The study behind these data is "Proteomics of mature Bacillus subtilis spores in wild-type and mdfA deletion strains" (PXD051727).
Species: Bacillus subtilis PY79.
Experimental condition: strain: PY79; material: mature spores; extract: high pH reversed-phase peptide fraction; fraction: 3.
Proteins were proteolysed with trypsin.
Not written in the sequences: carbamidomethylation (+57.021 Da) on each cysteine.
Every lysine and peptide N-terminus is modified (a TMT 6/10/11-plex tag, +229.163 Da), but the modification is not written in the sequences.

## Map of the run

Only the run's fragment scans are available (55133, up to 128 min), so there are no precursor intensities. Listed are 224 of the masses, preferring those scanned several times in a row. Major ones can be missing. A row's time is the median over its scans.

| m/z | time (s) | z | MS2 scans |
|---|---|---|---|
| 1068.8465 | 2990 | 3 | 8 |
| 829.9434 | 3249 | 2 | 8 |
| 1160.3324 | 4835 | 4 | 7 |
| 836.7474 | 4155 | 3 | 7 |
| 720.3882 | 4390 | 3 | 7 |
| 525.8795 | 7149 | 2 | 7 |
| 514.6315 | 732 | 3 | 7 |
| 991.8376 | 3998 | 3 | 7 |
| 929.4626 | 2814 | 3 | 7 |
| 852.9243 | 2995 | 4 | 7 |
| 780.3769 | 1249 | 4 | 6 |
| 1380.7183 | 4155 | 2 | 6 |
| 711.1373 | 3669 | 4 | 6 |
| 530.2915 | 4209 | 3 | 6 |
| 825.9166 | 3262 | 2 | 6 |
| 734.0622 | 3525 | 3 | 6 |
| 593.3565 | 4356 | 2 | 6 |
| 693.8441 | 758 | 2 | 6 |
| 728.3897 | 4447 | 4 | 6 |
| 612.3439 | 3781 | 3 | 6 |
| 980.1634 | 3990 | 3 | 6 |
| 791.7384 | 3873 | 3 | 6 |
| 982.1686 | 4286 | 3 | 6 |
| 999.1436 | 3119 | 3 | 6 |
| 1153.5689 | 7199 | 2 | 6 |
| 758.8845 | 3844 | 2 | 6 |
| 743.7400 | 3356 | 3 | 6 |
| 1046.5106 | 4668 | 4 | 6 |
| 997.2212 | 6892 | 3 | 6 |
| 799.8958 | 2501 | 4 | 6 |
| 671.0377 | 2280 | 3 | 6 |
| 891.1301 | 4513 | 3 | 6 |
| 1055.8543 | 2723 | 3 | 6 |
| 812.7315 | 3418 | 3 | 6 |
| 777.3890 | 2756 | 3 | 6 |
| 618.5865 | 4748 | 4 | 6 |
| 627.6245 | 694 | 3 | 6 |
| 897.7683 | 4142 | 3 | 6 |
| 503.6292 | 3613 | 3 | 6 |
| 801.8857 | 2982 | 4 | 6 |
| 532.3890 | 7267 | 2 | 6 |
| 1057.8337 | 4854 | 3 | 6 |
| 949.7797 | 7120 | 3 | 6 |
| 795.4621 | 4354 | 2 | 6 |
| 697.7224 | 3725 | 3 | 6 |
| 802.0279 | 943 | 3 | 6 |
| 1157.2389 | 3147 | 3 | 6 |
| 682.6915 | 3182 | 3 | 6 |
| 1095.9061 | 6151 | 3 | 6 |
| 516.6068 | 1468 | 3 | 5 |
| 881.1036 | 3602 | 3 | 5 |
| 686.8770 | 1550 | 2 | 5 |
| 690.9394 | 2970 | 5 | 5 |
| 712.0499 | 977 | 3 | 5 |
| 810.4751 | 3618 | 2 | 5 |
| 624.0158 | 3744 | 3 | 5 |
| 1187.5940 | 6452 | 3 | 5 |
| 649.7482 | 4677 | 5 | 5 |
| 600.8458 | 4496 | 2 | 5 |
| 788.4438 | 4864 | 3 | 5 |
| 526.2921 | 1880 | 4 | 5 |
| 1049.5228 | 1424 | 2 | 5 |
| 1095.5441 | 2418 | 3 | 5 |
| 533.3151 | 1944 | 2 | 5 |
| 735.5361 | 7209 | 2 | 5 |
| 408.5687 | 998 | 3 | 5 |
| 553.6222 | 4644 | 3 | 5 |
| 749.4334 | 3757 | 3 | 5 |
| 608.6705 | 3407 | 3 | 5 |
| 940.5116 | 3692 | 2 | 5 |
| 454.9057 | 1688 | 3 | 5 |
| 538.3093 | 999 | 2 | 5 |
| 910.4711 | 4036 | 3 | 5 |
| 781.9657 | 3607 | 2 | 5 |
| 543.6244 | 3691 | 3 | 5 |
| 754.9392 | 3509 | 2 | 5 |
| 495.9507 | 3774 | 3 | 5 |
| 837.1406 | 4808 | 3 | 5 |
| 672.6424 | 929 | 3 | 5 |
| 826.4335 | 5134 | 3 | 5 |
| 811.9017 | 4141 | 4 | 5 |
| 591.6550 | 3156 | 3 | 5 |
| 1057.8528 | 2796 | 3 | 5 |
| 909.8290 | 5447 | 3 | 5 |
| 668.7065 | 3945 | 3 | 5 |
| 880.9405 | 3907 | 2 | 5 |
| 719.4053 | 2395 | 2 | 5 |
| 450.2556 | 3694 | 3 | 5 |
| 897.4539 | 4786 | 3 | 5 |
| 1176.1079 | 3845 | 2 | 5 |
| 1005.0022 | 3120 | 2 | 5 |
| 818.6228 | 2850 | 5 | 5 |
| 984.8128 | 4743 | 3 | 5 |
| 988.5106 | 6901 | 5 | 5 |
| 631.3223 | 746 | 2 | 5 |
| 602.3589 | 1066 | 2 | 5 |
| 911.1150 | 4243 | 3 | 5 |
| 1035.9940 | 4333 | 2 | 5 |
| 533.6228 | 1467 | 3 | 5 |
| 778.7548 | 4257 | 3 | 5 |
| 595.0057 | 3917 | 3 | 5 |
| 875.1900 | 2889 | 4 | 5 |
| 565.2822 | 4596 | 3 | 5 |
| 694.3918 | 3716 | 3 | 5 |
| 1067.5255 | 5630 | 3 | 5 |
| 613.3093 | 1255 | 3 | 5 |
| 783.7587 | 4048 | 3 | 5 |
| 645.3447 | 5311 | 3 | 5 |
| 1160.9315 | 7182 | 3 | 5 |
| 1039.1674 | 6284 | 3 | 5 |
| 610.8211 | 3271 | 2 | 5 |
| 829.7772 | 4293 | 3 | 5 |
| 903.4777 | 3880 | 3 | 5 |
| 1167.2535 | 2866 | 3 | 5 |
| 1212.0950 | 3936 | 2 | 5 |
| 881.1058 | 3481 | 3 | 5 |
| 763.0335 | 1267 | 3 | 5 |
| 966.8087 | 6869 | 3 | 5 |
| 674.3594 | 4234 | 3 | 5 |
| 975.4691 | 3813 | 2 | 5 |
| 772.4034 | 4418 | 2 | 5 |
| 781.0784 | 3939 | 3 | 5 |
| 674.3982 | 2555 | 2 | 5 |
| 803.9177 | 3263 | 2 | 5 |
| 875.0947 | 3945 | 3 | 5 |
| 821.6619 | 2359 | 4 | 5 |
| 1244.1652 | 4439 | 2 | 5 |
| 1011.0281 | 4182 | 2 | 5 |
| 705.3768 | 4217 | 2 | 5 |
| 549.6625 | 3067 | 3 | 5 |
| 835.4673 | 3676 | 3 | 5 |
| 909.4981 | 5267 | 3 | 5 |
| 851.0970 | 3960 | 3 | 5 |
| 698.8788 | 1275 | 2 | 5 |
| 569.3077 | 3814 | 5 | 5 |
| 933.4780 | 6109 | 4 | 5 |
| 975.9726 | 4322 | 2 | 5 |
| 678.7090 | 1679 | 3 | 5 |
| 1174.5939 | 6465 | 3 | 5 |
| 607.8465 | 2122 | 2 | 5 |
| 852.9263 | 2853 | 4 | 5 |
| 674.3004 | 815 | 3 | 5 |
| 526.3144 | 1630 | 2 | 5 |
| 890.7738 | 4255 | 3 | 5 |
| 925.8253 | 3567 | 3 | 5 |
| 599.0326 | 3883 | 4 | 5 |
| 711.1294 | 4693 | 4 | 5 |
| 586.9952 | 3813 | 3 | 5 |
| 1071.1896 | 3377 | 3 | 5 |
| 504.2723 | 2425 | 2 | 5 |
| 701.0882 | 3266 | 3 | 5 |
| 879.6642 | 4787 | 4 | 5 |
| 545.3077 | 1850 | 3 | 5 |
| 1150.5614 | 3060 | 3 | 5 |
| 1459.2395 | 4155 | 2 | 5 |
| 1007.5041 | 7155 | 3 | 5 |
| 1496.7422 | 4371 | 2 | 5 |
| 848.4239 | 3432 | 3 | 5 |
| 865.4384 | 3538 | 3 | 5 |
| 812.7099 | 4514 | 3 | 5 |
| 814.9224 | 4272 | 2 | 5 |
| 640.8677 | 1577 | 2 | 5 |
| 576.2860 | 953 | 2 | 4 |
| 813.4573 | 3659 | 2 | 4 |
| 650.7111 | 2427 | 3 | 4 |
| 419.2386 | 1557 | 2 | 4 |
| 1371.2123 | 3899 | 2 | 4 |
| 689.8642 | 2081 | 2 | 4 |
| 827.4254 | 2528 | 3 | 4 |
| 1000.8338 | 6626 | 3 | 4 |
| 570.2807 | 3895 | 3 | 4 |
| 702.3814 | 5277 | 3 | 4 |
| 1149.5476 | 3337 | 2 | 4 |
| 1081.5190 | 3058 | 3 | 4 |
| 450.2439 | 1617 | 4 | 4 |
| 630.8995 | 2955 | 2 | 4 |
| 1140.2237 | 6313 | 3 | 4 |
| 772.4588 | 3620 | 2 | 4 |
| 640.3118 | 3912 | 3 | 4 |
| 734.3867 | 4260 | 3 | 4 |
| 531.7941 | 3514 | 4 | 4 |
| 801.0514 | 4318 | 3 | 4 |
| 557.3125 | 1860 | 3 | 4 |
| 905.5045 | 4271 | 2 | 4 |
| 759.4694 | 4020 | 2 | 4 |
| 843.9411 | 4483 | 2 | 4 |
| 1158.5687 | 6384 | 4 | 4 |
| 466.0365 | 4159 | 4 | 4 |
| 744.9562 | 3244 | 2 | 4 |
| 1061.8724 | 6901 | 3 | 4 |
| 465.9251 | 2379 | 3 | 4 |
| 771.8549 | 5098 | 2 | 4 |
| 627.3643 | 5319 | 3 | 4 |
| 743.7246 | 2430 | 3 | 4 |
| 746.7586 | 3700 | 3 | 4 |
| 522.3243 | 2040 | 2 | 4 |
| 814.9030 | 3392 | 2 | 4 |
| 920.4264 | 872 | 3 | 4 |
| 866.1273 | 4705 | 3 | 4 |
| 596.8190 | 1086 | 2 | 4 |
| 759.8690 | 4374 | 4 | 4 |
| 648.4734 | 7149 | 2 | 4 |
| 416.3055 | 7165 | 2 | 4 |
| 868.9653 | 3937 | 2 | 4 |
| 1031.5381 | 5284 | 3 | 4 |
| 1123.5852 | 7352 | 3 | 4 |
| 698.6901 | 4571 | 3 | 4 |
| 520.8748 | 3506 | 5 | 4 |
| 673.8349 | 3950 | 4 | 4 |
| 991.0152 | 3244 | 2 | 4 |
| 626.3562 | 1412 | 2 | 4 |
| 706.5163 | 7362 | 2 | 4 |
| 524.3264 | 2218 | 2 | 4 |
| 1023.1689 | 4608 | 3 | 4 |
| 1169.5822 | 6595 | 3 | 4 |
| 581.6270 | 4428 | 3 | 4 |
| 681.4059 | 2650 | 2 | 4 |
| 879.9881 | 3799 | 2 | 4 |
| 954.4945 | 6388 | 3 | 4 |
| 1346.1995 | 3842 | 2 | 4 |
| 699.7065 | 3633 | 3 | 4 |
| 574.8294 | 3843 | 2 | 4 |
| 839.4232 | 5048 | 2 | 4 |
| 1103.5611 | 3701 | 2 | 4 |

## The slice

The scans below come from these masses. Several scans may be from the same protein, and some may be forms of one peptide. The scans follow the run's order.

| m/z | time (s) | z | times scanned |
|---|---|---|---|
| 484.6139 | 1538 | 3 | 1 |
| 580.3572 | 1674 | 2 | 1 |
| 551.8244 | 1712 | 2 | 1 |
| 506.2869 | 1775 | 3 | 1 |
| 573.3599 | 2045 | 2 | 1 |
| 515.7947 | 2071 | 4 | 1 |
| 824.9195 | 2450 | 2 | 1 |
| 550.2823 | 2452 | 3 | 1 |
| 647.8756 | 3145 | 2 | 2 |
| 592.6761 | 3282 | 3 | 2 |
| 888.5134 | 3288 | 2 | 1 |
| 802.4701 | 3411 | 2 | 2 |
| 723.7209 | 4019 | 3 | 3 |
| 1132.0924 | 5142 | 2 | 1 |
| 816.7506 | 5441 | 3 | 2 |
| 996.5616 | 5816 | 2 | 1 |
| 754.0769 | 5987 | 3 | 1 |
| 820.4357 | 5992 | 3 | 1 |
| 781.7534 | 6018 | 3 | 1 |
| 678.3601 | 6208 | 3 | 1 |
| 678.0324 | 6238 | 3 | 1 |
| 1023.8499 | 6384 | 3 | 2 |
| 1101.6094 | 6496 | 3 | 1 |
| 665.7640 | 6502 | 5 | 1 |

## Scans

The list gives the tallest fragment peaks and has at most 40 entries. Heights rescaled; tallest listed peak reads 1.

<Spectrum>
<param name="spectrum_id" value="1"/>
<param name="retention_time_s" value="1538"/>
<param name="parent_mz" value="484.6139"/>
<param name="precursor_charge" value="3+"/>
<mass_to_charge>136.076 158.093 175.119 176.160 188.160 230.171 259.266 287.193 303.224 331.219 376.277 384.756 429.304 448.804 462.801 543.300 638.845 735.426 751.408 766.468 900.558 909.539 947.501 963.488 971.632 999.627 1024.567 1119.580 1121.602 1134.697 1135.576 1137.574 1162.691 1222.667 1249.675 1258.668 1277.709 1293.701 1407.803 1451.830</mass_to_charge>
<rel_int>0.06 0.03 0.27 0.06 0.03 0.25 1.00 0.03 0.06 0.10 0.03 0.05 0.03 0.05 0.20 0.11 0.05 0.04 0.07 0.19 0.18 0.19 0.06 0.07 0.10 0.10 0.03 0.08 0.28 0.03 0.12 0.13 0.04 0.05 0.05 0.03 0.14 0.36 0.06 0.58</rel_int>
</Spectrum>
Labelled peaks: 175.119 is y1 +R, 909.539 is y5, 1024.567 is y6 +D, 331.219 is b1 +T, 543.300 is b3 +PD, 900.558 is b4 +K, 999.627 is b5 +V, 1162.691 is b6 +Y, 1277.709 is b7 +D, 158.093 is y1-17, 303.224 is a1, 971.632 is a5, 1134.697 is a6, 1451.830 is parent, 735.426 is internal DKVY, 947.501 is internal PDKVYD, 136.076 is imm. Y, 230.171 is whole tag
Ranking:
- TPDKVYDR (almost certain, 99%)
Protein: Transcriptional regulatory protein ResD (resD, P35163)

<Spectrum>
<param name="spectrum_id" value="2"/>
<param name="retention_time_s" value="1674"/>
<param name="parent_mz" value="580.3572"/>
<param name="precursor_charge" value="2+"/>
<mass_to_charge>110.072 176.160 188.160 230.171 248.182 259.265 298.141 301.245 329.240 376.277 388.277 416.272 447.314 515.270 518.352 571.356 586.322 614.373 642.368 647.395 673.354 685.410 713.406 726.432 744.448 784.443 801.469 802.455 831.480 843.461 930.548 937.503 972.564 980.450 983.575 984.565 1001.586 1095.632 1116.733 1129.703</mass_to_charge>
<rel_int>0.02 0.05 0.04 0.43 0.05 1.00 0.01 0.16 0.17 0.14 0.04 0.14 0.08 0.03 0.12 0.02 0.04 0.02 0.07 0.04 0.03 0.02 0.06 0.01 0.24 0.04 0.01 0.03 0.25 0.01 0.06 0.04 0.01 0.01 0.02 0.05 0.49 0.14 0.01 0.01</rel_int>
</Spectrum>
Labelled peaks: 376.277 is y1 +K, 447.314 is y2 +A, 518.352 is y3 +A, 647.395 is y4 +E, 744.448 is y5 +P, 831.480 is y6 +S, 329.240 is b1 +V, 416.272 is b2 +S, 642.368 is b4 +PE, 713.406 is b5 +A, 784.443 is b6 +A, 726.432 is y5-18, 301.245 is a1, 388.277 is a2, 614.373 is a4, 685.410 is a5, 571.356 is parent-18^2, 298.141 is internal PEA, 230.171 is whole tag
Ranking:
- VSPEAAK (almost certain, 99%)
Protein: Transcriptional regulatory protein ResD (resD, P35163)

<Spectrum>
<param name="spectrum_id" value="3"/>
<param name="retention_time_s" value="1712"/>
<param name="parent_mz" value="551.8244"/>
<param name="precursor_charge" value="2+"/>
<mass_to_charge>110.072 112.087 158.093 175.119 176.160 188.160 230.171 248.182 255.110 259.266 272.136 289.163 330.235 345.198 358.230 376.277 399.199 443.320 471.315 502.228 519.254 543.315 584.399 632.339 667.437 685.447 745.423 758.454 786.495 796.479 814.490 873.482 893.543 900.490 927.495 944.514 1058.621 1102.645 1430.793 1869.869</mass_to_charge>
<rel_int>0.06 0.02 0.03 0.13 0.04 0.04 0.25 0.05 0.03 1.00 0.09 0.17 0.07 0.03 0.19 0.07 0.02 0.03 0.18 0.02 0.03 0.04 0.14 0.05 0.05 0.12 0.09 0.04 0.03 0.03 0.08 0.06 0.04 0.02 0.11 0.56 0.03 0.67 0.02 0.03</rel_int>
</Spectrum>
Labelled peaks: 175.119 is y1 +R, 289.163 is y2 +N, 519.254 is y4 +TE, 632.339 is y5 +L, 745.423 is y6 +I, 358.230 is b1 +Q, 471.315 is b2 +I, 584.399 is b3 +L, 685.447 is b4 +T, 814.490 is b5 +E, 158.093 is y1-17, 272.136 is y2-17, 502.228 is y4-17, 667.437 is b4-18, 796.479 is b5-18, 330.235 is a1, 443.320 is a2, 786.495 is a5, 543.315 is parent-17^2, 1102.645 is parent, 112.087 is imm. R-17, 230.171 is whole tag
Ranking:
- QILTENR (almost certain, 99%)
Protein: ATP-dependent zinc metalloprotease FtsH (ftsH, P37476)

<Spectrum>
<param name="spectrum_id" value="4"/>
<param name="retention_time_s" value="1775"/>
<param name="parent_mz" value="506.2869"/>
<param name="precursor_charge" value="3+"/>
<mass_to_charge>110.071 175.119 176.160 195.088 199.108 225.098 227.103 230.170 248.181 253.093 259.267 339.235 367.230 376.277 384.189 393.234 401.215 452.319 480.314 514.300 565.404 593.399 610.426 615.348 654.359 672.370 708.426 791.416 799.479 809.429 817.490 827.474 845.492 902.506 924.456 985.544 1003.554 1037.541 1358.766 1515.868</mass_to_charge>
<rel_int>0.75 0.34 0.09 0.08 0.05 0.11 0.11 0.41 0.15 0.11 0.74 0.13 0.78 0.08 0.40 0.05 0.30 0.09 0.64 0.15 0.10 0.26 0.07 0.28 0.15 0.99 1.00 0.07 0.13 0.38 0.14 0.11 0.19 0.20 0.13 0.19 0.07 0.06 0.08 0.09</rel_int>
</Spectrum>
Labelled peaks: 175.119 is y1 +R, 401.215 is y3 +PE, 514.300 is y4 +L, 615.348 is y5 +T, 672.370 is y6 +G, 809.429 is y7 +H, 924.456 is y8 +D, 1037.541 is y9 +I, 367.230 is b1 +H, 480.314 is b2 +L, 593.399 is b3 +I, 708.426 is b4 +D, 845.492 is b5 +H, 902.506 is b6 +G, 1003.554 is b7 +T, 384.189 is y3-17, 654.359 is y6-18, 791.416 is y7-18, 827.474 is b5-18, 985.544 is b7-18, 339.235 is a1, 452.319 is a2, 565.404 is a3, 817.490 is a5, 195.088 is internal HG, 199.108 is internal PE-28, 225.098 is internal DH-28, 227.103 is internal PE, 253.093 is internal DH, 110.071 is imm. H, 230.170 is whole tag
Ranking:
- HLIDHGTLPER (almost certain, 99%)
Protein: ATP-dependent zinc metalloprotease FtsH (ftsH, P37476)

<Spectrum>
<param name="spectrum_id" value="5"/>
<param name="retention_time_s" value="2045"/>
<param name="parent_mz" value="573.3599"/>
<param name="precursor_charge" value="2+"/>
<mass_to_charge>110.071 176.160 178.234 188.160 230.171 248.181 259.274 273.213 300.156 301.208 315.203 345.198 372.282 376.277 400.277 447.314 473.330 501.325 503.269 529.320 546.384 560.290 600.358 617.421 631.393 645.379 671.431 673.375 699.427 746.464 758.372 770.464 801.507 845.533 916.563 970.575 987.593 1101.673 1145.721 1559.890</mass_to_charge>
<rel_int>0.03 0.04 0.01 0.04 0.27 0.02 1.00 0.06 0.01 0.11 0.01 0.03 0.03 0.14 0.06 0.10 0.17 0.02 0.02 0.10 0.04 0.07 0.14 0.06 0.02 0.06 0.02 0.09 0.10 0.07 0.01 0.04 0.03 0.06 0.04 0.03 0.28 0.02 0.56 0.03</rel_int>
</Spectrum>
Labelled peaks: 376.277 is y1 +K, 473.330 is y2 +P, 801.507 is y6, 345.198 is b1 +N(deam), 503.269 is b3 +GT, 560.290 is b4 +G, 673.375 is b5 +L, 645.379 is a5, 230.171 is whole tag
Ranking:
- N(deam)GTGLPK (about even, 50%)
- something unlisted (about even, 50%)
Protein: Threonine synthase (thrC, P04990), if the peptide is right

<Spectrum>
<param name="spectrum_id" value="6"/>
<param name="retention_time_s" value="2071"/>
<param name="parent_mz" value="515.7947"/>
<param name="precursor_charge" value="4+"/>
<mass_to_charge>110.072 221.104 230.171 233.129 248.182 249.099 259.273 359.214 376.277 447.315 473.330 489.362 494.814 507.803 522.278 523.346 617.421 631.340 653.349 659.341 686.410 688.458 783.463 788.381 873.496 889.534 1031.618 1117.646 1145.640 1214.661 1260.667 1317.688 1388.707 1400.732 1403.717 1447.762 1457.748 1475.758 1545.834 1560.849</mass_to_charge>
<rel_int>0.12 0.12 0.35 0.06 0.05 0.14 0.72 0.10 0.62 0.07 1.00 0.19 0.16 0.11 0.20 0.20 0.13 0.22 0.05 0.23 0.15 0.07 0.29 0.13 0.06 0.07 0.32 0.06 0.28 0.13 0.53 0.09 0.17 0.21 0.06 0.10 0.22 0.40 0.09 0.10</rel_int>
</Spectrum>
Labelled peaks: 376.277 is y1 +K, 473.330 is y2 +P, 359.214 is b1 +E, 522.278 is b2 +Y, 659.341 is b3 +H, 788.381 is b4 +E, 1145.640 is b5 +K, 1400.732 is b8-17, 1457.748 is b9-17, 631.340 is a3, 1117.646 is a5, 110.072 is imm. H, 230.171 is whole tag
Ranking:
- EYHEKNGTGLPK (more likely than not, 75%)
- something unlisted (less likely, 25%)
Protein: Threonine synthase (thrC, P04990), if the peptide is right

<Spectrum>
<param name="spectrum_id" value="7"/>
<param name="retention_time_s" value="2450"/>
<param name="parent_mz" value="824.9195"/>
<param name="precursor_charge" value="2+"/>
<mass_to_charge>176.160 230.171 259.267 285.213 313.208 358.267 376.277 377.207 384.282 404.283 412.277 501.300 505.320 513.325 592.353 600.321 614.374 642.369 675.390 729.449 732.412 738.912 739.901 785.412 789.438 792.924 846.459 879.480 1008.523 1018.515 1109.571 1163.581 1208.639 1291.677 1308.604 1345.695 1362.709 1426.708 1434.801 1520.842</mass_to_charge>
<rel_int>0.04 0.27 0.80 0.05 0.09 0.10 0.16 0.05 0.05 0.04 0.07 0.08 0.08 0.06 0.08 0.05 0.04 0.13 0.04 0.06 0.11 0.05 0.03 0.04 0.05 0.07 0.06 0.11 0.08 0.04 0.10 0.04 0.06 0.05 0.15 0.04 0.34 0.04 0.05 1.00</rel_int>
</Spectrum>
Labelled peaks: 376.277 is y1 +K, 505.320 is y2 +E, 592.353 is y3 +S, 377.207 is b1 +M(ox), 358.267 is y1-18, 675.390 is y4-64, 732.412 is y5-64, 879.480 is y6-64, 1008.523 is y7-64, 1109.571 is y8-64, 1208.639 is y9-64, 412.277 is b2-64, 513.325 is b3-64, 642.369 is b4-64, 789.438 is b5-64, 846.459 is b6-64, 792.924 is parent-64^2, 230.171 is whole tag
Ranking:
- M(ox)VTEFGM(ox)SEK (highly likely, 90%)
Protein: ATP-dependent zinc metalloprotease FtsH (ftsH, P37476)

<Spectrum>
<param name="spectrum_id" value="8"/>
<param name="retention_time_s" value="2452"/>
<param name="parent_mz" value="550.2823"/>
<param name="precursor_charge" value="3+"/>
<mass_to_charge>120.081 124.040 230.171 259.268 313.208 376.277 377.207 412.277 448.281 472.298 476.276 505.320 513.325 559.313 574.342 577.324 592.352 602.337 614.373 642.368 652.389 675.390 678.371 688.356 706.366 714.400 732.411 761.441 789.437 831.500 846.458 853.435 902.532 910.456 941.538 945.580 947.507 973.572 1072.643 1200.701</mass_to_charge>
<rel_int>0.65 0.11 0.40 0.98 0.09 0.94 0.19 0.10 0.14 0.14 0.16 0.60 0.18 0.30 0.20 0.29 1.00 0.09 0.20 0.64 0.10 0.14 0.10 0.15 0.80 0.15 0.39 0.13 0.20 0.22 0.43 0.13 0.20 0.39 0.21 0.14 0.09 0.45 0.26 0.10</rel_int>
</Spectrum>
The same neutral mass as scan 7, in a different charge state and at about the same time. Recurring here: that scan's b1, y1, y2 and y3.
Labelled peaks: 376.277 is y1 +K, 505.320 is y2 +E, 592.352 is y3 +S, 377.207 is b1 +M(ox), 476.276 is b2 +V, 577.324 is b3 +T, 706.366 is b4 +E, 853.435 is b5 +F, 910.456 is b6 +G, 574.342 is y3-18, 675.390 is y4-64, 732.411 is y5-64, 412.277 is b2-64, 513.325 is b3-64, 559.313 is b3-18, 642.368 is b4-64, 688.356 is b4-18, 789.437 is b5-64, 846.458 is b6-64, 448.281 is a2, 678.371 is a4, 120.081 is imm. F, 230.171 is whole tag
Ranking:
- M(ox)VTEFGM(ox)SEK (almost certain, 99%)
Protein: ATP-dependent zinc metalloprotease FtsH (ftsH, P37476)

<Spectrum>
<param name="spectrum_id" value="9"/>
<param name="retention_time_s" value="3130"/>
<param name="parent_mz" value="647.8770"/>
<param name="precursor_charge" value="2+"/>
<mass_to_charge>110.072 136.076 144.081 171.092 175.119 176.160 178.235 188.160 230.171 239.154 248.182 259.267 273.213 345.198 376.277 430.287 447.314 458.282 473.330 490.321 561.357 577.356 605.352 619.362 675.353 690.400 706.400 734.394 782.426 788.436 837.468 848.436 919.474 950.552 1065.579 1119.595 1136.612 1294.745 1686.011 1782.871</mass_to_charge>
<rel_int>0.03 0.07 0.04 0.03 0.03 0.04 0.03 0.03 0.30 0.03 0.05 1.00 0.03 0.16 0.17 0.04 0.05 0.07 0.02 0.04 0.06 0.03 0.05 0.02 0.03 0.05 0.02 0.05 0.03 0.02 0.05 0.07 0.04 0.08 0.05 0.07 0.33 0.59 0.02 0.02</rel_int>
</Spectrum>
Labelled peaks: 376.277 is y1 +K, 447.314 is y2 +A, 561.357 is y3 +N, 690.400 is y4 +E, 837.468 is y5 +F, 950.552 is y6 +L, 345.198 is b1 +D, 458.282 is b2 +L, 605.352 is b3 +F, 734.394 is b4 +E, 848.436 is b5 +N, 919.474 is b6 +A, 430.287 is a2, 577.356 is a3, 706.400 is a4, 1294.745 is parent, 230.171 is whole tag
Ranking:
- DLFENAK (almost certain, 99%)
Protein: ATP-dependent zinc metalloprotease FtsH (ftsH, P37476)

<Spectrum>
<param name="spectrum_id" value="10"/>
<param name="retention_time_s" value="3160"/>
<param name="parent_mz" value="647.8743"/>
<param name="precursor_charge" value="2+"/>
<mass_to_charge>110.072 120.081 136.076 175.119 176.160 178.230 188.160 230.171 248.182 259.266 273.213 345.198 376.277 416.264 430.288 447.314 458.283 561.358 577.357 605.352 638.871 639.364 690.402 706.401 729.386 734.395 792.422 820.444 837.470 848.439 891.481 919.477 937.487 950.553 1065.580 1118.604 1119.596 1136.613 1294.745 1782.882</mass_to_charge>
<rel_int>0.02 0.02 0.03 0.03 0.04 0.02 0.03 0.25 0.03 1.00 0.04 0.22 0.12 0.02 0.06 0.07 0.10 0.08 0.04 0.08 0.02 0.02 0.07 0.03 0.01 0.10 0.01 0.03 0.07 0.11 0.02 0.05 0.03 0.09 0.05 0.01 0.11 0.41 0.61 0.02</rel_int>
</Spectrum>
The same precursor as scan 9. Shared peaks include that scan's b5, b6, y1, y2, y3, y4, y5 and y6.
Labelled peaks: 376.277 is y1 +K, 447.314 is y2 +A, 561.358 is y3 +N, 690.402 is y4 +E, 837.470 is y5 +F, 950.553 is y6 +L, 345.198 is b1 +D, 458.283 is b2 +L, 605.352 is b3 +F, 734.395 is b4 +E, 848.439 is b5 +N, 919.477 is b6 +A, 820.444 is y5-17, 430.288 is a2, 577.357 is a3, 706.401 is a4, 891.481 is a6, 638.871 is parent-18^2, 639.364 is parent-17^2, 1294.745 is parent, 120.081 is imm. F, 230.171 is whole tag
Ranking:
- DLFENAK (almost certain, 99%)
Protein: ATP-dependent zinc metalloprotease FtsH (ftsH, P37476)

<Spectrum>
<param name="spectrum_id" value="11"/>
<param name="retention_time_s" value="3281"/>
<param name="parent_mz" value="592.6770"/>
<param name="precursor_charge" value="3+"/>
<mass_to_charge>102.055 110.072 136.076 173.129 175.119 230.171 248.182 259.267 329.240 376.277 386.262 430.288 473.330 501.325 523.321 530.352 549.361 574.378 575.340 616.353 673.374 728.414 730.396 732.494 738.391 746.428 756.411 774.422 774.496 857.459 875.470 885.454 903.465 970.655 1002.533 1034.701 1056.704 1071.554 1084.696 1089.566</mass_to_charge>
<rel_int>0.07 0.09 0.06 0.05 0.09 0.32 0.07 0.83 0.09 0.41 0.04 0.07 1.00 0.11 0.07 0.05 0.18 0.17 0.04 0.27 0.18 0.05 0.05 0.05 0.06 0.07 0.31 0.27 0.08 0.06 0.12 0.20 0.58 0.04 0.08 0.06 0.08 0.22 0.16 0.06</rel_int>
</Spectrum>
Labelled peaks: 376.277 is y1 +K, 473.330 is y2 +P, 574.378 is y3 +T, 774.496 is y5 +SL, 329.240 is b1 +V, 430.288 is b2 +T, 501.325 is b3 +A, 616.353 is b4 +D, 673.374 is b5 +G, 774.422 is b6 +T, 903.465 is b7 +E, 1002.533 is b8 +V, 1089.566 is b9 +S, 756.411 is b6-18, 885.454 is b7-18, 1071.554 is b9-18, 746.428 is a6, 875.470 is a7, 102.055 is imm. E, 230.171 is whole tag
Ranking:
- VTADGTEVSLTPK (almost certain, 99%)
Protein: Transcriptional regulatory protein ResD (resD, P35163)

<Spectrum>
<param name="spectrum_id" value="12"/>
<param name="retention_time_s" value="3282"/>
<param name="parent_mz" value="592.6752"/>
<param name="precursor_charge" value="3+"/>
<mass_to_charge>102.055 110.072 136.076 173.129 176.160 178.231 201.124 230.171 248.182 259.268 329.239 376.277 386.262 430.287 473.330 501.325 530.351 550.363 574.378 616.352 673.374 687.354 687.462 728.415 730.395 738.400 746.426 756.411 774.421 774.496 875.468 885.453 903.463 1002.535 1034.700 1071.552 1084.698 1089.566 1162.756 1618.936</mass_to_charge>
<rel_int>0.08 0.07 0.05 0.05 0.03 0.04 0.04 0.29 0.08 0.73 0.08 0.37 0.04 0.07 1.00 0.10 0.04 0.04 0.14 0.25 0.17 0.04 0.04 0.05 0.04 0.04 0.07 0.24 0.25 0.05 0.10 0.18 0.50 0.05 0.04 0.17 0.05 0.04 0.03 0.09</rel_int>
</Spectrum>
The same precursor as scan 11 and at about the same time. The peaks in common include scan 11's b6, b7, b8, b9, y1, y2, y3 and y5.
Labelled peaks: 376.277 is y1 +K, 473.330 is y2 +P, 574.378 is y3 +T, 687.462 is y4 +L, 774.496 is y5 +S, 329.239 is b1 +V, 430.287 is b2 +T, 501.325 is b3 +A, 616.352 is b4 +D, 673.374 is b5 +G, 774.421 is b6 +T, 903.463 is b7 +E, 1002.535 is b8 +V, 1089.566 is b9 +S, 756.411 is b6-18, 885.453 is b7-18, 1071.552 is b9-18, 746.426 is a6, 875.468 is a7, 173.129 is internal SL-28, 201.124 is internal SL, 102.055 is imm. E, 230.171 is whole tag
Ranking:
- VTADGTEVSLTPK (almost certain, 99%)
Protein: Transcriptional regulatory protein ResD (resD, P35163)

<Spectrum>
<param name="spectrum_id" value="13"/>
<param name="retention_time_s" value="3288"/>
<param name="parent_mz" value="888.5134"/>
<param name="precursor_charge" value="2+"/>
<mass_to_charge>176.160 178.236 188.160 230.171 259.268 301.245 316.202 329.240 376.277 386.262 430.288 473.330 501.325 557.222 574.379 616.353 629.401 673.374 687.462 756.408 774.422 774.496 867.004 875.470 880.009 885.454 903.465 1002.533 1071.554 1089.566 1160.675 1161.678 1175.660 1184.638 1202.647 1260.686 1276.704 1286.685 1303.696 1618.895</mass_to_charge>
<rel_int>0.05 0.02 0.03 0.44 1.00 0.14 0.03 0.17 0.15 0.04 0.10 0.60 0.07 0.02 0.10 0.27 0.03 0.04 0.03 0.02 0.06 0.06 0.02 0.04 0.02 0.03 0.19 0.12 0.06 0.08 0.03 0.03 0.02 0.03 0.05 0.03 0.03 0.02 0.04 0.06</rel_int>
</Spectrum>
Same neutral mass as scan 11, in a different charge state and at about the same time. Recurring here: scan 11's b6, b7, b8, b9, y1, y2, y3 and y5.
Labelled peaks: 376.277 is y1 +K, 473.330 is y2 +P, 574.379 is y3 +T, 687.462 is y4 +L, 774.496 is y5 +S, 1160.675 is y9, 329.240 is b1 +V, 430.288 is b2 +T, 501.325 is b3 +A, 616.353 is b4 +D, 673.374 is b5 +G, 774.422 is b6 +T, 903.465 is b7 +E, 1002.533 is b8 +V, 1089.566 is b9 +S, 1202.647 is b10 +L, 1303.696 is b11 +T, 756.408 is b6-18, 885.454 is b7-18, 1071.554 is b9-18, 1184.638 is b10-18, 301.245 is a1, 875.470 is a7, 880.009 is parent-17^2, 230.171 is whole tag, 1161.678 is y9+i
Ranking:
- VTADGTEVSLTPK (almost certain, 99%)
Protein: Transcriptional regulatory protein ResD (resD, P35163)

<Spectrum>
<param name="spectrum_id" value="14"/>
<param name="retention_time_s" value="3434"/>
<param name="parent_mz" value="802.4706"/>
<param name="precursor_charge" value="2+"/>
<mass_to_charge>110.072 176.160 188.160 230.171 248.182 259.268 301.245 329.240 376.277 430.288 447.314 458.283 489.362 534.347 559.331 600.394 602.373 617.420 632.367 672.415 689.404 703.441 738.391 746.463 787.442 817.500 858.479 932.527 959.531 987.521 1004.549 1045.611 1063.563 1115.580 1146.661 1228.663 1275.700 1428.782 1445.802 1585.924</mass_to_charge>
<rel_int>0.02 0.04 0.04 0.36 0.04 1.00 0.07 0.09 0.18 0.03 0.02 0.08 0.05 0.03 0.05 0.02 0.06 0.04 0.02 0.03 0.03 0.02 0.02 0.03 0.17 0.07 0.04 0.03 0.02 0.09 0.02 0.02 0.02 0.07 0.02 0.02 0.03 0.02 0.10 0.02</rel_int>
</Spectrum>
Labelled peaks: 376.277 is y1 +K, 489.362 is y2 +I, 617.420 is y3 +Q, 746.463 is y4 +E, 817.500 is y5 +A, 932.527 is y6 +D, 1045.611 is y7 +L, 1146.661 is y8 +T, 1275.700 is y9 +E, 329.240 is b1 +V, 458.283 is b2 +E, 559.331 is b3 +T, 672.415 is b4 +L, 787.442 is b5 +D, 858.479 is b6 +A, 987.521 is b7 +E, 1115.580 is b8 +Q, 1228.663 is b9 +I, 600.394 is y3-17, 301.245 is a1, 430.288 is a2, 959.531 is a7, 230.171 is whole tag
Ranking:
- VETLDAEQIK (almost certain, 99%)
Protein: ATP-dependent zinc metalloprotease FtsH (ftsH, P37476)

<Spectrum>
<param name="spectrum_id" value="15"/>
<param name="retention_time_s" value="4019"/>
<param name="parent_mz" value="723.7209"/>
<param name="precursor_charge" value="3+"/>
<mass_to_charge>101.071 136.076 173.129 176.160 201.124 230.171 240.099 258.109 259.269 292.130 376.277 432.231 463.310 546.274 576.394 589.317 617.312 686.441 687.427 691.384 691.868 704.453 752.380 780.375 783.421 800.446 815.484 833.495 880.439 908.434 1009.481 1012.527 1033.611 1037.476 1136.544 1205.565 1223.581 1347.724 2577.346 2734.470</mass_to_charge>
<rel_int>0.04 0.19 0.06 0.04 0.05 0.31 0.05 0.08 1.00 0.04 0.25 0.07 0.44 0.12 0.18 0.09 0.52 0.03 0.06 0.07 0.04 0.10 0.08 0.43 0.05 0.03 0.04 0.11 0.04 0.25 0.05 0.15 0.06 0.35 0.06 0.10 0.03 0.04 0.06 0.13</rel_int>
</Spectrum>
Labelled peaks: 376.277 is y1 +K, 463.310 is y2 +S, 576.394 is y3 +L, 704.453 is y4 +Q, 833.495 is y5 +E, 1033.611 is y7 +SL, 432.231 is b2 +SD, 546.274 is b3 +N, 617.312 is b4 +A, 780.375 is b5 +Y, 908.434 is b6 +Q, 1037.476 is b7 +E, 1136.544 is b8 +V, 1223.581 is b9 +S, 686.441 is y4-18, 687.427 is y4-17, 815.484 is y5-18, 1205.565 is b9-18, 589.317 is a4, 752.380 is a5, 880.439 is a6, 1009.481 is a7, 173.129 is internal SL-28, 201.124 is internal SL, 240.099 is internal QE-18, 258.109 is internal QE, 292.130 is internal YQ, 101.071 is imm. Q, 136.076 is imm. Y, 230.171 is whole tag
Ranking:
- SDNAYQEVSLEQLSK (almost certain, 99%)
Protein: Fe(3+)-citrate-binding protein YfmC (yfmC, O34348)

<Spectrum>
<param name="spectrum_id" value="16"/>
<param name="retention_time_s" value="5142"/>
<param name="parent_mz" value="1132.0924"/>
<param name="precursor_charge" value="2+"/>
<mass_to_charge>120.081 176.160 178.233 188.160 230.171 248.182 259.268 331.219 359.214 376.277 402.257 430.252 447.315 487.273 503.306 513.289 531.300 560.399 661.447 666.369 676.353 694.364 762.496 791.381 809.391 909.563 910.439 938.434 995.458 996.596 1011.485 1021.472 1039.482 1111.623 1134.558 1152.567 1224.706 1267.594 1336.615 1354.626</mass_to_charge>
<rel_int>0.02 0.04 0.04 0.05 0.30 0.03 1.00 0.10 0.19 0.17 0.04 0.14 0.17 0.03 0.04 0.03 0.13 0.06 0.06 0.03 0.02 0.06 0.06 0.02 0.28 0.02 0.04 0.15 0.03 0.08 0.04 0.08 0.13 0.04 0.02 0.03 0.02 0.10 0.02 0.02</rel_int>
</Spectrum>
Labelled peaks: 376.277 is y1 +K, 447.315 is y2 +A, 560.399 is y3 +I, 661.447 is y4 +T, 762.496 is y5 +T, 909.563 is y6 +F, 996.596 is y7 +S, 1111.623 is y8 +D, 1224.706 is y9 +I, 359.214 is b1 +E, 430.252 is b2 +A, 531.300 is b3 +T, 694.364 is b4 +Y, 809.391 is b5 +D, 938.434 is b6 +E, 1039.482 is b7 +T, 1152.567 is b8 +I, 1267.594 is b9 +D, 1354.626 is b10 +S, 513.289 is b3-18, 676.353 is b4-18, 791.381 is b5-18, 1021.472 is b7-18, 1134.558 is b8-18, 1336.615 is b10-18, 331.219 is a1, 402.257 is a2, 503.306 is a3, 666.369 is a4, 910.439 is a6, 1011.485 is a7, 120.081 is imm. F, 230.171 is whole tag
Ranking:
- EATYDETIDSFTTIAK (almost certain, 99%)
Protein: Fe(3+)-citrate-binding protein YfmC (yfmC, O34348)

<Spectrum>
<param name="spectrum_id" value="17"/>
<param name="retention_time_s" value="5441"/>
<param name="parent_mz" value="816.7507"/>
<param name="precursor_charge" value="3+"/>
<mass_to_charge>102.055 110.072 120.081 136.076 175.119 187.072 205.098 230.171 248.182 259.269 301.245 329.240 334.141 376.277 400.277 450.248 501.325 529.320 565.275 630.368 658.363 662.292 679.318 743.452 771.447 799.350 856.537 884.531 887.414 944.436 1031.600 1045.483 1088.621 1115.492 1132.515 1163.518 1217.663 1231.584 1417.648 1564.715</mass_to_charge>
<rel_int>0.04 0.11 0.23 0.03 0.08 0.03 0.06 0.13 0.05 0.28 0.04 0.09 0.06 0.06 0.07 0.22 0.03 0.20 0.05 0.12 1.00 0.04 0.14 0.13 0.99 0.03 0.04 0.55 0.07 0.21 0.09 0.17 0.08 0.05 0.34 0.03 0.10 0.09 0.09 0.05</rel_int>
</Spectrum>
Labelled peaks: 175.119 is y1 +R, 450.248 is y3 +FQ, 565.275 is y4 +D, 679.318 is y5 +N, 887.414 is y7 +AH, 944.436 is y8 +G, 1045.483 is y9 +T, 1132.515 is y10 +S, 1231.584 is y11 +V, 1417.648 is y13 +GE, 1564.715 is y14 +F, 329.240 is b1 +V, 400.277 is b2 +A, 529.320 is b3 +E, 658.363 is b4 +E, 771.447 is b5 +I, 884.531 is b6 +I, 1031.600 is b7 +F, 1088.621 is b8 +G, 1217.663 is b9 +E, 662.292 is y5-17, 799.350 is y6-17, 1115.492 is y10-17, 301.245 is a1, 501.325 is a3, 630.368 is a4, 743.452 is a5, 856.537 is a6, 187.072 is internal GE, 205.098 is internal FG, 334.141 is internal FGE, 102.055 is imm. E, 110.072 is imm. H, 120.081 is imm. F, 230.171 is whole tag
Ranking:
- VAEEIIFGEVSTGAHNDFQR (almost certain, 99%)
Protein: ATP-dependent zinc metalloprotease FtsH (ftsH, P37476)

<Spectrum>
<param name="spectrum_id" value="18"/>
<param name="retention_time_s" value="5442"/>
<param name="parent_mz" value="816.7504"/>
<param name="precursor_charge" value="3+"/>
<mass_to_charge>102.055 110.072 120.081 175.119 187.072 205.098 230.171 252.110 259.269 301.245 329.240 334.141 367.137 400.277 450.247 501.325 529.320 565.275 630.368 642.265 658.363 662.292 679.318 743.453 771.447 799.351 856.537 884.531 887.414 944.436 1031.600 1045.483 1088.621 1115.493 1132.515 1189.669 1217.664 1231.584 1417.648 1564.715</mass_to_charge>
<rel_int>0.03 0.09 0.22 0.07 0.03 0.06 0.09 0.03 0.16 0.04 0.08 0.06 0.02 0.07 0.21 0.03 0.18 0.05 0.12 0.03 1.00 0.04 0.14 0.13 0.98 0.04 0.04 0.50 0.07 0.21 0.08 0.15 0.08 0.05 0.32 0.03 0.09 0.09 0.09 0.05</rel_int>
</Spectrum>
Same precursor as scan 17 and at about the same time. Shared peaks include scan 17's y5, y7, y8, y9, y10, y11, y13 and y14.
Labelled peaks: 175.119 is y1 +R, 450.247 is y3 +FQ, 565.275 is y4 +D, 679.318 is y5 +N, 887.414 is y7 +AH, 944.436 is y8 +G, 1045.483 is y9 +T, 1132.515 is y10 +S, 1231.584 is y11 +V, 1417.648 is y13 +GE, 1564.715 is y14 +F, 329.240 is b1 +V, 400.277 is b2 +A, 529.320 is b3 +E, 658.363 is b4 +E, 771.447 is b5 +I, 884.531 is b6 +I, 1031.600 is b7 +F, 1088.621 is b8 +G, 1217.664 is b9 +E, 662.292 is y5-17, 799.351 is y6-17, 1115.493 is y10-17, 301.245 is a1, 501.325 is a3, 630.368 is a4, 743.453 is a5, 856.537 is a6, 1189.669 is a9, 187.072 is internal GE, 205.098 is internal FG, 252.110 is internal HN, 334.141 is internal FGE, 367.137 is internal HND, 102.055 is imm. E, 110.072 is imm. H, 120.081 is imm. F, 230.171 is whole tag
Ranking:
- VAEEIIFGEVSTGAHNDFQR (almost certain, 99%)
Protein: ATP-dependent zinc metalloprotease FtsH (ftsH, P37476)

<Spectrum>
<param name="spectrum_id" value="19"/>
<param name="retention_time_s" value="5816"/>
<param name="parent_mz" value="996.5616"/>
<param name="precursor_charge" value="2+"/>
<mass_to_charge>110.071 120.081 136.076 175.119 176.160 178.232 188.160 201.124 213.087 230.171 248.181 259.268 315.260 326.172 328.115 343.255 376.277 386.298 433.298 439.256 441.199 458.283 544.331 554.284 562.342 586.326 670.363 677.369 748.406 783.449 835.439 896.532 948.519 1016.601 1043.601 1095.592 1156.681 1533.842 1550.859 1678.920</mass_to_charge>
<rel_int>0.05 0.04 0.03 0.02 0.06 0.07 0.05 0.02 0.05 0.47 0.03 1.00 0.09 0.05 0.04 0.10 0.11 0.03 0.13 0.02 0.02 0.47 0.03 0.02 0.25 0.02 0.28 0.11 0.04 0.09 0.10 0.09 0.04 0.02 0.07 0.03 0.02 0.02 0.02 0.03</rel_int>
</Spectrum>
Labelled peaks: 376.277 is y1 +K, 433.298 is y2 +G, 562.342 is y3 +E, 677.369 is y4 +N(deam), 748.406 is y5 +A, 835.439 is y6 +S, 948.519 is y7 +I, 1095.592 is y8 +F, 1533.842 is y12, 343.255 is b1 +I, 458.283 is b2 +D, 670.363 is b4 +PD, 783.449 is b5 +I, 896.532 is b6 +L, 1043.601 is b7 +F, 1156.681 is b8 +I, 544.331 is y3-18, 315.260 is a1, 201.124 is internal IS, 213.087 is internal DP, 326.172 is internal PDI, 328.115 is internal DPD, 439.256 is internal PDIL, 441.199 is internal DPDI, 586.326 is internal PDILF, 120.081 is imm. F, 230.171 is whole tag
Ranking:
- IDPDILFISAN(deam)EGK with an M+1 precursor (highly likely, 90%)
Protein: Fe(3+)-citrate-binding protein YfmC (yfmC, O34348)

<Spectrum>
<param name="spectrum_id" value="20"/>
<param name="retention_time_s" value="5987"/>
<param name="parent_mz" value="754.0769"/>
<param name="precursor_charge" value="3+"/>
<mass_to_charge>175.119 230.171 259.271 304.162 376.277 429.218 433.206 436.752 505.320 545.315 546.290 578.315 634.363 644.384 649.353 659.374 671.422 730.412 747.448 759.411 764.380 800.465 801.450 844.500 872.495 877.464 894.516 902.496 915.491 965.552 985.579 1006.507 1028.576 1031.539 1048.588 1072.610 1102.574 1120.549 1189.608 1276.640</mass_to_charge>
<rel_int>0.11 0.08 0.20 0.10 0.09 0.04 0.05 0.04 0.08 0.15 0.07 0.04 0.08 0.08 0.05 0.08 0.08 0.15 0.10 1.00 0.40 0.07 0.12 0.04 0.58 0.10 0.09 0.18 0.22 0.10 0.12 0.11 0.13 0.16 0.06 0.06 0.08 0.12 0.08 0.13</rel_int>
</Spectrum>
Labelled peaks: 175.119 is y1 +R, 671.422 is y7, 800.465 is y8 +E, 578.315 is b4, 649.353 is b5 +A, 764.380 is b6 +D, 877.464 is b7 +L, 1006.507 is b8 +E, 1120.549 is b9 +N, 230.171 is whole tag
Ranking:
- GFSGADLENLLNEAALVAAR (highly likely, 90%)
Protein: ATP-dependent zinc metalloprotease FtsH (ftsH, P37476)

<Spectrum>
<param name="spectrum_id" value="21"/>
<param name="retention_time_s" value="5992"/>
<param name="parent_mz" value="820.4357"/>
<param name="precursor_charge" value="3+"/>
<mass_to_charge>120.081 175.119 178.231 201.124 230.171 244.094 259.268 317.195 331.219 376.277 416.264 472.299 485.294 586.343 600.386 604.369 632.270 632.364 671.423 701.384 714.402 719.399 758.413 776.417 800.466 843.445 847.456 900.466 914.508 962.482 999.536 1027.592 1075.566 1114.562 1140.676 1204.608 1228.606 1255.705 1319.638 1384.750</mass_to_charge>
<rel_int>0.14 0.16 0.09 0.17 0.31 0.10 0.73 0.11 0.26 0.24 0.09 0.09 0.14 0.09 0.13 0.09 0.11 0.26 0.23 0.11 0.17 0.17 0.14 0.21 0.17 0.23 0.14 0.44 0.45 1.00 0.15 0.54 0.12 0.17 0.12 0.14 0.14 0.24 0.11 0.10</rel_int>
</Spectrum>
Against scan 20, the neutral mass is about 199.08 Da heavier. Shared peaks include scan 20's y1, y7 and y8. Shifted by that mass: that scan's b9 to 1319.638 (b11 here).
Labelled peaks: 175.119 is y1 +R, 317.195 is y3 +AA, 416.264 is y4 +V, 600.386 is y6 +AL, 671.423 is y7 +A, 800.466 is y8 +E, 914.508 is y9 +N, 1027.592 is y10 +L, 1140.676 is y11 +L, 1255.705 is y12 +N(deam), 1384.750 is y13 +E, 331.219 is b1 +T, 485.294 is b3 +PG, 632.364 is b4 +F, 719.399 is b5 +S, 776.417 is b6 +G, 847.456 is b7 +A, 962.482 is b8 +D, 1075.566 is b9 +L, 1204.608 is b10 +E, 1319.638 is b11 +N(deam), 701.384 is b5-18, 758.413 is b6-18, 604.369 is a4, 244.094 is internal NE, 120.081 is imm. F, 230.171 is whole tag
Ranking:
- TPGFSGADLEN(deam)LLNEAALVAAR (almost certain, 99%)
Protein: ATP-dependent zinc metalloprotease FtsH (ftsH, P37476)

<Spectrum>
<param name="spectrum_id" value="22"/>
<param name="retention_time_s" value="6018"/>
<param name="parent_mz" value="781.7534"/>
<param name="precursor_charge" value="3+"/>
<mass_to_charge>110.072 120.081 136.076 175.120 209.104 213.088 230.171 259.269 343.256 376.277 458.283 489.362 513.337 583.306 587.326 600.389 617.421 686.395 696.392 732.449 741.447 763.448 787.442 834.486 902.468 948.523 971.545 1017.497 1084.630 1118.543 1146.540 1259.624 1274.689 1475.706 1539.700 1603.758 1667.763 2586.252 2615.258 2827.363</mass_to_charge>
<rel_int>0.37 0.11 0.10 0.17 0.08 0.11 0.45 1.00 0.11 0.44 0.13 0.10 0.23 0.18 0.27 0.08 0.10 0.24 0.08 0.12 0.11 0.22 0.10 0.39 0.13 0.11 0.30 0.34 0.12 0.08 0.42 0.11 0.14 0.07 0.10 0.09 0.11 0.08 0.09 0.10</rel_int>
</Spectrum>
Labelled peaks: 175.120 is y1 +R, 600.389 is y5, 763.448 is y6 +Y, 834.486 is y7 +A, 971.545 is y8 +H, 1084.630 is y9 +L, 343.256 is b1 +I, 458.283 is b2 +D, 587.326 is b3 +E, 686.395 is b4 +V, 787.442 is b5 +T, 902.468 is b6 +D, 1017.497 is b7 +D, 1146.540 is b8 +E, 1259.624 is b9 +I, 1118.543 is a8, 209.104 is internal HA, 110.072 is imm. H, 136.076 is imm. Y, 230.171 is whole tag
Ranking:
- IDEVTDDEILHAYQLIAR (almost certain, 99%)
Protein: Threonine synthase (thrC, P04990)

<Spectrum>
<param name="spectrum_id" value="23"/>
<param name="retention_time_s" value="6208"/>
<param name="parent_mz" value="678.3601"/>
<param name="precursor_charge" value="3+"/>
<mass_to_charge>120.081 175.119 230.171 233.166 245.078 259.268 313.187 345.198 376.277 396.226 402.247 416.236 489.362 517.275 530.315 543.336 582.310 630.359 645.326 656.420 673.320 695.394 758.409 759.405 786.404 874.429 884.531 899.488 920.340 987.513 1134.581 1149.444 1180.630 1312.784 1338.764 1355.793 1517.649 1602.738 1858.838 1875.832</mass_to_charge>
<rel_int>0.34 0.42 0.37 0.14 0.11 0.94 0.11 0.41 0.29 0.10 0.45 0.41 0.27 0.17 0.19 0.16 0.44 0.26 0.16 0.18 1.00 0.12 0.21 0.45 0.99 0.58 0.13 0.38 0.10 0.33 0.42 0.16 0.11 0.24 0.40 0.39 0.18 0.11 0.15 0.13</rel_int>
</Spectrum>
Labelled peaks: 175.119 is y1 +R, 402.247 is y4 +AVG, 517.275 is y5 +D, 630.359 is y6 +I, 759.405 is y7 +E, 874.429 is y8 +D, 987.513 is y9 +I, 1134.581 is y10 +F, 345.198 is b1 +N(deam), 416.236 is b2 +A, 673.320 is b4 +PC, 786.404 is b5 +L, 899.488 is b6 +I, 645.326 is a4, 758.409 is a5, 245.078 is internal DE, 120.081 is imm. F, 230.171 is whole tag
Ranking:
- N(deam)APCLIFIDEIDAVGR (almost certain, 99%)
Protein: ATP-dependent zinc metalloprotease FtsH (ftsH, P37476)

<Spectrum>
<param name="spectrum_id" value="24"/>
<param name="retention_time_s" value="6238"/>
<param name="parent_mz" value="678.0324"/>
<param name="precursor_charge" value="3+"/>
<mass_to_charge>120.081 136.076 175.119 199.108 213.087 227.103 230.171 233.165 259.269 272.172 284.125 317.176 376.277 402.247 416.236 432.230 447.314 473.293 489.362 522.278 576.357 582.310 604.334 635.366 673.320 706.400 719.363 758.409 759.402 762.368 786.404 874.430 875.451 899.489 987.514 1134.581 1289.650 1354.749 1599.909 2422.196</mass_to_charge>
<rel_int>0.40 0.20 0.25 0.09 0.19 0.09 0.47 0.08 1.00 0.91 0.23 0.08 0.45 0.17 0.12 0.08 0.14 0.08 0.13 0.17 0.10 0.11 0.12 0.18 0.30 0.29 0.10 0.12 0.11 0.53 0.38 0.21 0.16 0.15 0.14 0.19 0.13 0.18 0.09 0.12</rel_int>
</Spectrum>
Relative to scan 23, this peptide measures about 0.98 Da lighter. The peaks in common include that scan's y1, y4, y7, y8, y9 and y10.
Labelled peaks: 175.119 is y1 +R, 402.247 is y4 +AVG, 759.402 is y7 +EID, 874.430 is y8 +D, 987.514 is y9 +I, 1134.581 is y10 +F, 120.081 is imm. F, 230.171 is whole tag
Ranking:
- NAPCLIFIDEIDAVGR (highly likely, 90%)
Protein: ATP-dependent zinc metalloprotease FtsH (ftsH, P37476)

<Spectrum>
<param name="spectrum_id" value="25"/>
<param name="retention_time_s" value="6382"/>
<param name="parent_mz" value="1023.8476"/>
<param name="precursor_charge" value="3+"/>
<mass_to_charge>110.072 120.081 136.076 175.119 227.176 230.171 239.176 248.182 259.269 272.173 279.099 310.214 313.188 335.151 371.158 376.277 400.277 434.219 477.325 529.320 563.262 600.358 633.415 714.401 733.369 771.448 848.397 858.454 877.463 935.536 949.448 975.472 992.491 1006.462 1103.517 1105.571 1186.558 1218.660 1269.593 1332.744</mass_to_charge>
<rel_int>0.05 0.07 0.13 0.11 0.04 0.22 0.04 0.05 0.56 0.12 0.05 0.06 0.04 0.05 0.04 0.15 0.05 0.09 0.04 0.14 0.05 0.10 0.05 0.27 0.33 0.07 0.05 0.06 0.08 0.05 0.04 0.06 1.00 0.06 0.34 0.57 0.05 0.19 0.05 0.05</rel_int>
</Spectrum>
Labelled peaks: 175.119 is y1 +R, 335.151 is y2 +C, 434.219 is y3 +V, 563.262 is y4 +E, 733.369 is y6 +GI, 848.397 is y7 +D, 949.448 is y8 +T, 1006.462 is y9 +G, 1103.517 is y10 +P, 400.277 is b2 +GL, 529.320 is b3 +E, 600.358 is b4 +A, 714.401 is b5 +N, 877.463 is b6 +Y, 992.491 is b7 +D, 1105.571 is b8 +L, 1218.660 is b9 +I, 1186.558 is y11-64, 975.472 is b7-17, 227.176 is internal LI, 279.099 is internal YD, 371.158 is internal PGTD, 136.076 is imm. Y, 230.171 is whole tag
Ranking:
- GLEANYDLILLDLM(ox)M(ox)PGTDGIEVCR (almost certain, 99%)
Protein: Transcriptional regulatory protein ResD (resD, P35163)

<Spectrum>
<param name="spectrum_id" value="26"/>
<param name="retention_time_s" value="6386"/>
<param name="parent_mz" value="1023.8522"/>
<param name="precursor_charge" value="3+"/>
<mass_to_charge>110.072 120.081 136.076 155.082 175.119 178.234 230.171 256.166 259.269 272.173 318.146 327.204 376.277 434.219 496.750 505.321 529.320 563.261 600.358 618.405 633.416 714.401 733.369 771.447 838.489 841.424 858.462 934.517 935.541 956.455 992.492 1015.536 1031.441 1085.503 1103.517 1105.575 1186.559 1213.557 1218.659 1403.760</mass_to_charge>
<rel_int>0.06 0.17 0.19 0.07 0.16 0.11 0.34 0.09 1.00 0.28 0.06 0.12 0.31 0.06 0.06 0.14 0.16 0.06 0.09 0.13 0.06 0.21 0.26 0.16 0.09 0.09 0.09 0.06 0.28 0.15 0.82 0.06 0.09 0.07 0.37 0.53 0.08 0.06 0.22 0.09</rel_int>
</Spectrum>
Same precursor as scan 25 and at about the same time. Shared peaks include that scan's b7, b8, b9, y1, y3, y4, y6 and y10.
Labelled peaks: 175.119 is y1 +R, 434.219 is y3 +VC, 563.261 is y4 +E, 733.369 is y6 +GI, 1103.517 is y10, 529.320 is b3 +GLE, 600.358 is b4 +A, 714.401 is b5 +N, 992.492 is b7 +YD, 1105.575 is b8 +L, 1218.659 is b9 +I, 1085.503 is y10-18, 1186.559 is y11-64, 155.082 is internal PG, 136.076 is imm. Y, 230.171 is whole tag
Ranking:
- GLEANYDLILLDLM(ox)M(ox)PGTDGIEVCR (highly likely, 90%)
Protein: Transcriptional regulatory protein ResD (resD, P35163)

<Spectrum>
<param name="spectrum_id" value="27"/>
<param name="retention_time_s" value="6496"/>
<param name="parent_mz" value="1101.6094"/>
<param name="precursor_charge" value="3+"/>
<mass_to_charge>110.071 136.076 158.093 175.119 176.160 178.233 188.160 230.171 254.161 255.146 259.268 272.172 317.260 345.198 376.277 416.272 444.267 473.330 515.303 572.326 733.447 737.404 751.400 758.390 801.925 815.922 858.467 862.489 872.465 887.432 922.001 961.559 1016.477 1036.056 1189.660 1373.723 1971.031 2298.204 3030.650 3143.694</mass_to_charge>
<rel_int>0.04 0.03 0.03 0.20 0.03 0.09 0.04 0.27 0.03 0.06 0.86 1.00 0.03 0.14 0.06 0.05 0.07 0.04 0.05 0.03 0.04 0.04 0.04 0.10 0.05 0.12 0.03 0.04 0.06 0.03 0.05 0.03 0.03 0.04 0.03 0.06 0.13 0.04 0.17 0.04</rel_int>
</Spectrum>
Labelled peaks: 175.119 is y1 +R, 272.172 is y2 +P, 345.198 is b1 +D, 444.267 is b2 +V, 515.303 is b3 +A, 572.326 is b4 +G, 758.390 is b6 +AD, 887.432 is b7 +E, 1016.477 is b8 +E, 1373.723 is b9 +K, 751.400 is b10^2 +Q, 815.922 is b11^2 +E, 872.465 is b12^2 +L, 922.001 is b13^2 +V, 1036.056 is b15^2 +EV, 158.093 is y1-17, 254.161 is y2-18, 255.146 is y2-17, 416.272 is a2, 733.447 is internal FLKD, 230.171 is whole tag
Ranking:
- DVAGADEEKQELVEVVEFLKDPR (almost certain, 99%)
Protein: ATP-dependent zinc metalloprotease FtsH (ftsH, P37476)

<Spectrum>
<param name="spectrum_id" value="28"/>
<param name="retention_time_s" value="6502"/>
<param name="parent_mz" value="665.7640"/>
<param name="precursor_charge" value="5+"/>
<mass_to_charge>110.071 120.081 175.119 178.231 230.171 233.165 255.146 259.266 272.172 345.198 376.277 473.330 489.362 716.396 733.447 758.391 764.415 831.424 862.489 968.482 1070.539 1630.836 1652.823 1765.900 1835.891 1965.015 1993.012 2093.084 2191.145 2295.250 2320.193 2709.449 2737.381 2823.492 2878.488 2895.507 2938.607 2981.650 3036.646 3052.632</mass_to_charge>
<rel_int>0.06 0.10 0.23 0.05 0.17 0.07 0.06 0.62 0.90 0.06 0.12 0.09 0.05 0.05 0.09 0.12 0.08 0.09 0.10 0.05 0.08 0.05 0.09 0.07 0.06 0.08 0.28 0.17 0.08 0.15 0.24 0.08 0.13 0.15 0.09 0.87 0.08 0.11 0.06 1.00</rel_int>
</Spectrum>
Labelled peaks: 175.119 is y1 +R, 272.172 is y2 +P, 345.198 is b1 +D, 758.391 is b6, 1652.823 is b11, 1765.900 is b12 +L, 2093.084 is b15 +VEV, 2938.607 is b20, 255.146 is y2-17, 733.447 is internal FLKD, 120.081 is imm. F, 230.171 is whole tag
Ranking:
- DVAGADEEKQELVEVVEFLKDPR with a sodium ion in place of a proton (+21.982 Da) (unlocalised) (about even, 40%)
- something unlisted (about even, 60%)
Protein: ATP-dependent zinc metalloprotease FtsH (ftsH, P37476), if the peptide is right

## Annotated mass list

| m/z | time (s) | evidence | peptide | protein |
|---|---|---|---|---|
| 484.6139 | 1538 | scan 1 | TPDKVYDR | resD |
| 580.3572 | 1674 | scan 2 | VSPEAAK | resD |
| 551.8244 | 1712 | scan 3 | QILTENR | ftsH |
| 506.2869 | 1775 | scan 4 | HLIDHGTLPER | ftsH |
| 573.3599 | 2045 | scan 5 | N(deam)GTGLPK (uncertain) | thrC, if the peptide is right |
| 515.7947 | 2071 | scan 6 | EYHEKNGTGLPK (uncertain) | thrC, if the peptide is right |
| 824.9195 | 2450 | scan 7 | M(ox)VTEFGM(ox)SEK | ftsH |
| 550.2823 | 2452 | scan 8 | M(ox)VTEFGM(ox)SEK | ftsH |
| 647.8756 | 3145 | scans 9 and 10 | DLFENAK | ftsH |
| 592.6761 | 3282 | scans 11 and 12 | VTADGTEVSLTPK | resD |
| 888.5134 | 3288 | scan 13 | VTADGTEVSLTPK | resD |
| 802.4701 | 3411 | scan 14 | VETLDAEQIK | ftsH |
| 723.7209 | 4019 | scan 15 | SDNAYQEVSLEQLSK | yfmC |
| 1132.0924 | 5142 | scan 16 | EATYDETIDSFTTIAK | yfmC |
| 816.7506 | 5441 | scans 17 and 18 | VAEEIIFGEVSTGAHNDFQR | ftsH |
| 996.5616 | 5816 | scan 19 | IDPDILFISAN(deam)EGK with an M+1 precursor | yfmC |
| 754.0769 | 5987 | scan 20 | GFSGADLENLLNEAALVAAR | ftsH |
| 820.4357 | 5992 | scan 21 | TPGFSGADLEN(deam)LLNEAALVAAR | ftsH |
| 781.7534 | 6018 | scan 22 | IDEVTDDEILHAYQLIAR | thrC |
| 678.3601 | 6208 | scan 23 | N(deam)APCLIFIDEIDAVGR | ftsH |
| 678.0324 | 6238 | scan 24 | NAPCLIFIDEIDAVGR | ftsH |
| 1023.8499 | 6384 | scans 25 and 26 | GLEANYDLILLDLM(ox)M(ox)PGTDGIEVCR | resD |
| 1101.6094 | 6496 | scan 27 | DVAGADEEKQELVEVVEFLKDPR | ftsH |
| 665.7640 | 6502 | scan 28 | DVAGADEEKQELVEVVEFLKDPR plus a sodium ion in place of a proton (+21.982 Da), site not determined (only a guess) | ftsH, if the peptide is right |

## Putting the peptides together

- Scans 1, 2, 11, 12, 13, 25 and 26: 4 peptides of Transcriptional regulatory protein ResD (resD, P35163). These scans cover residues 46-70, 154-166, 177-184 and 217-223 of its 240 residues.
- Scans 3, 4, 7, 8, 9, 10, 14, 17, 18, 20, 21, 23, 24 and 27: 10 peptides of ATP-dependent zinc metalloprotease FtsH (ftsH, P37476). These scans cover residues 162-184, 244-250, 252-267, 362-383, 483-502, 510-519, 570-576 and 589-609 of its 637 residues. Scan 28 may belong here too.
- Scans 15, 16 and 19: 3 peptides of Fe(3+)-citrate-binding protein YfmC (yfmC, O34348). These scans cover residues 150-165 and 233-261 of its 315 residues.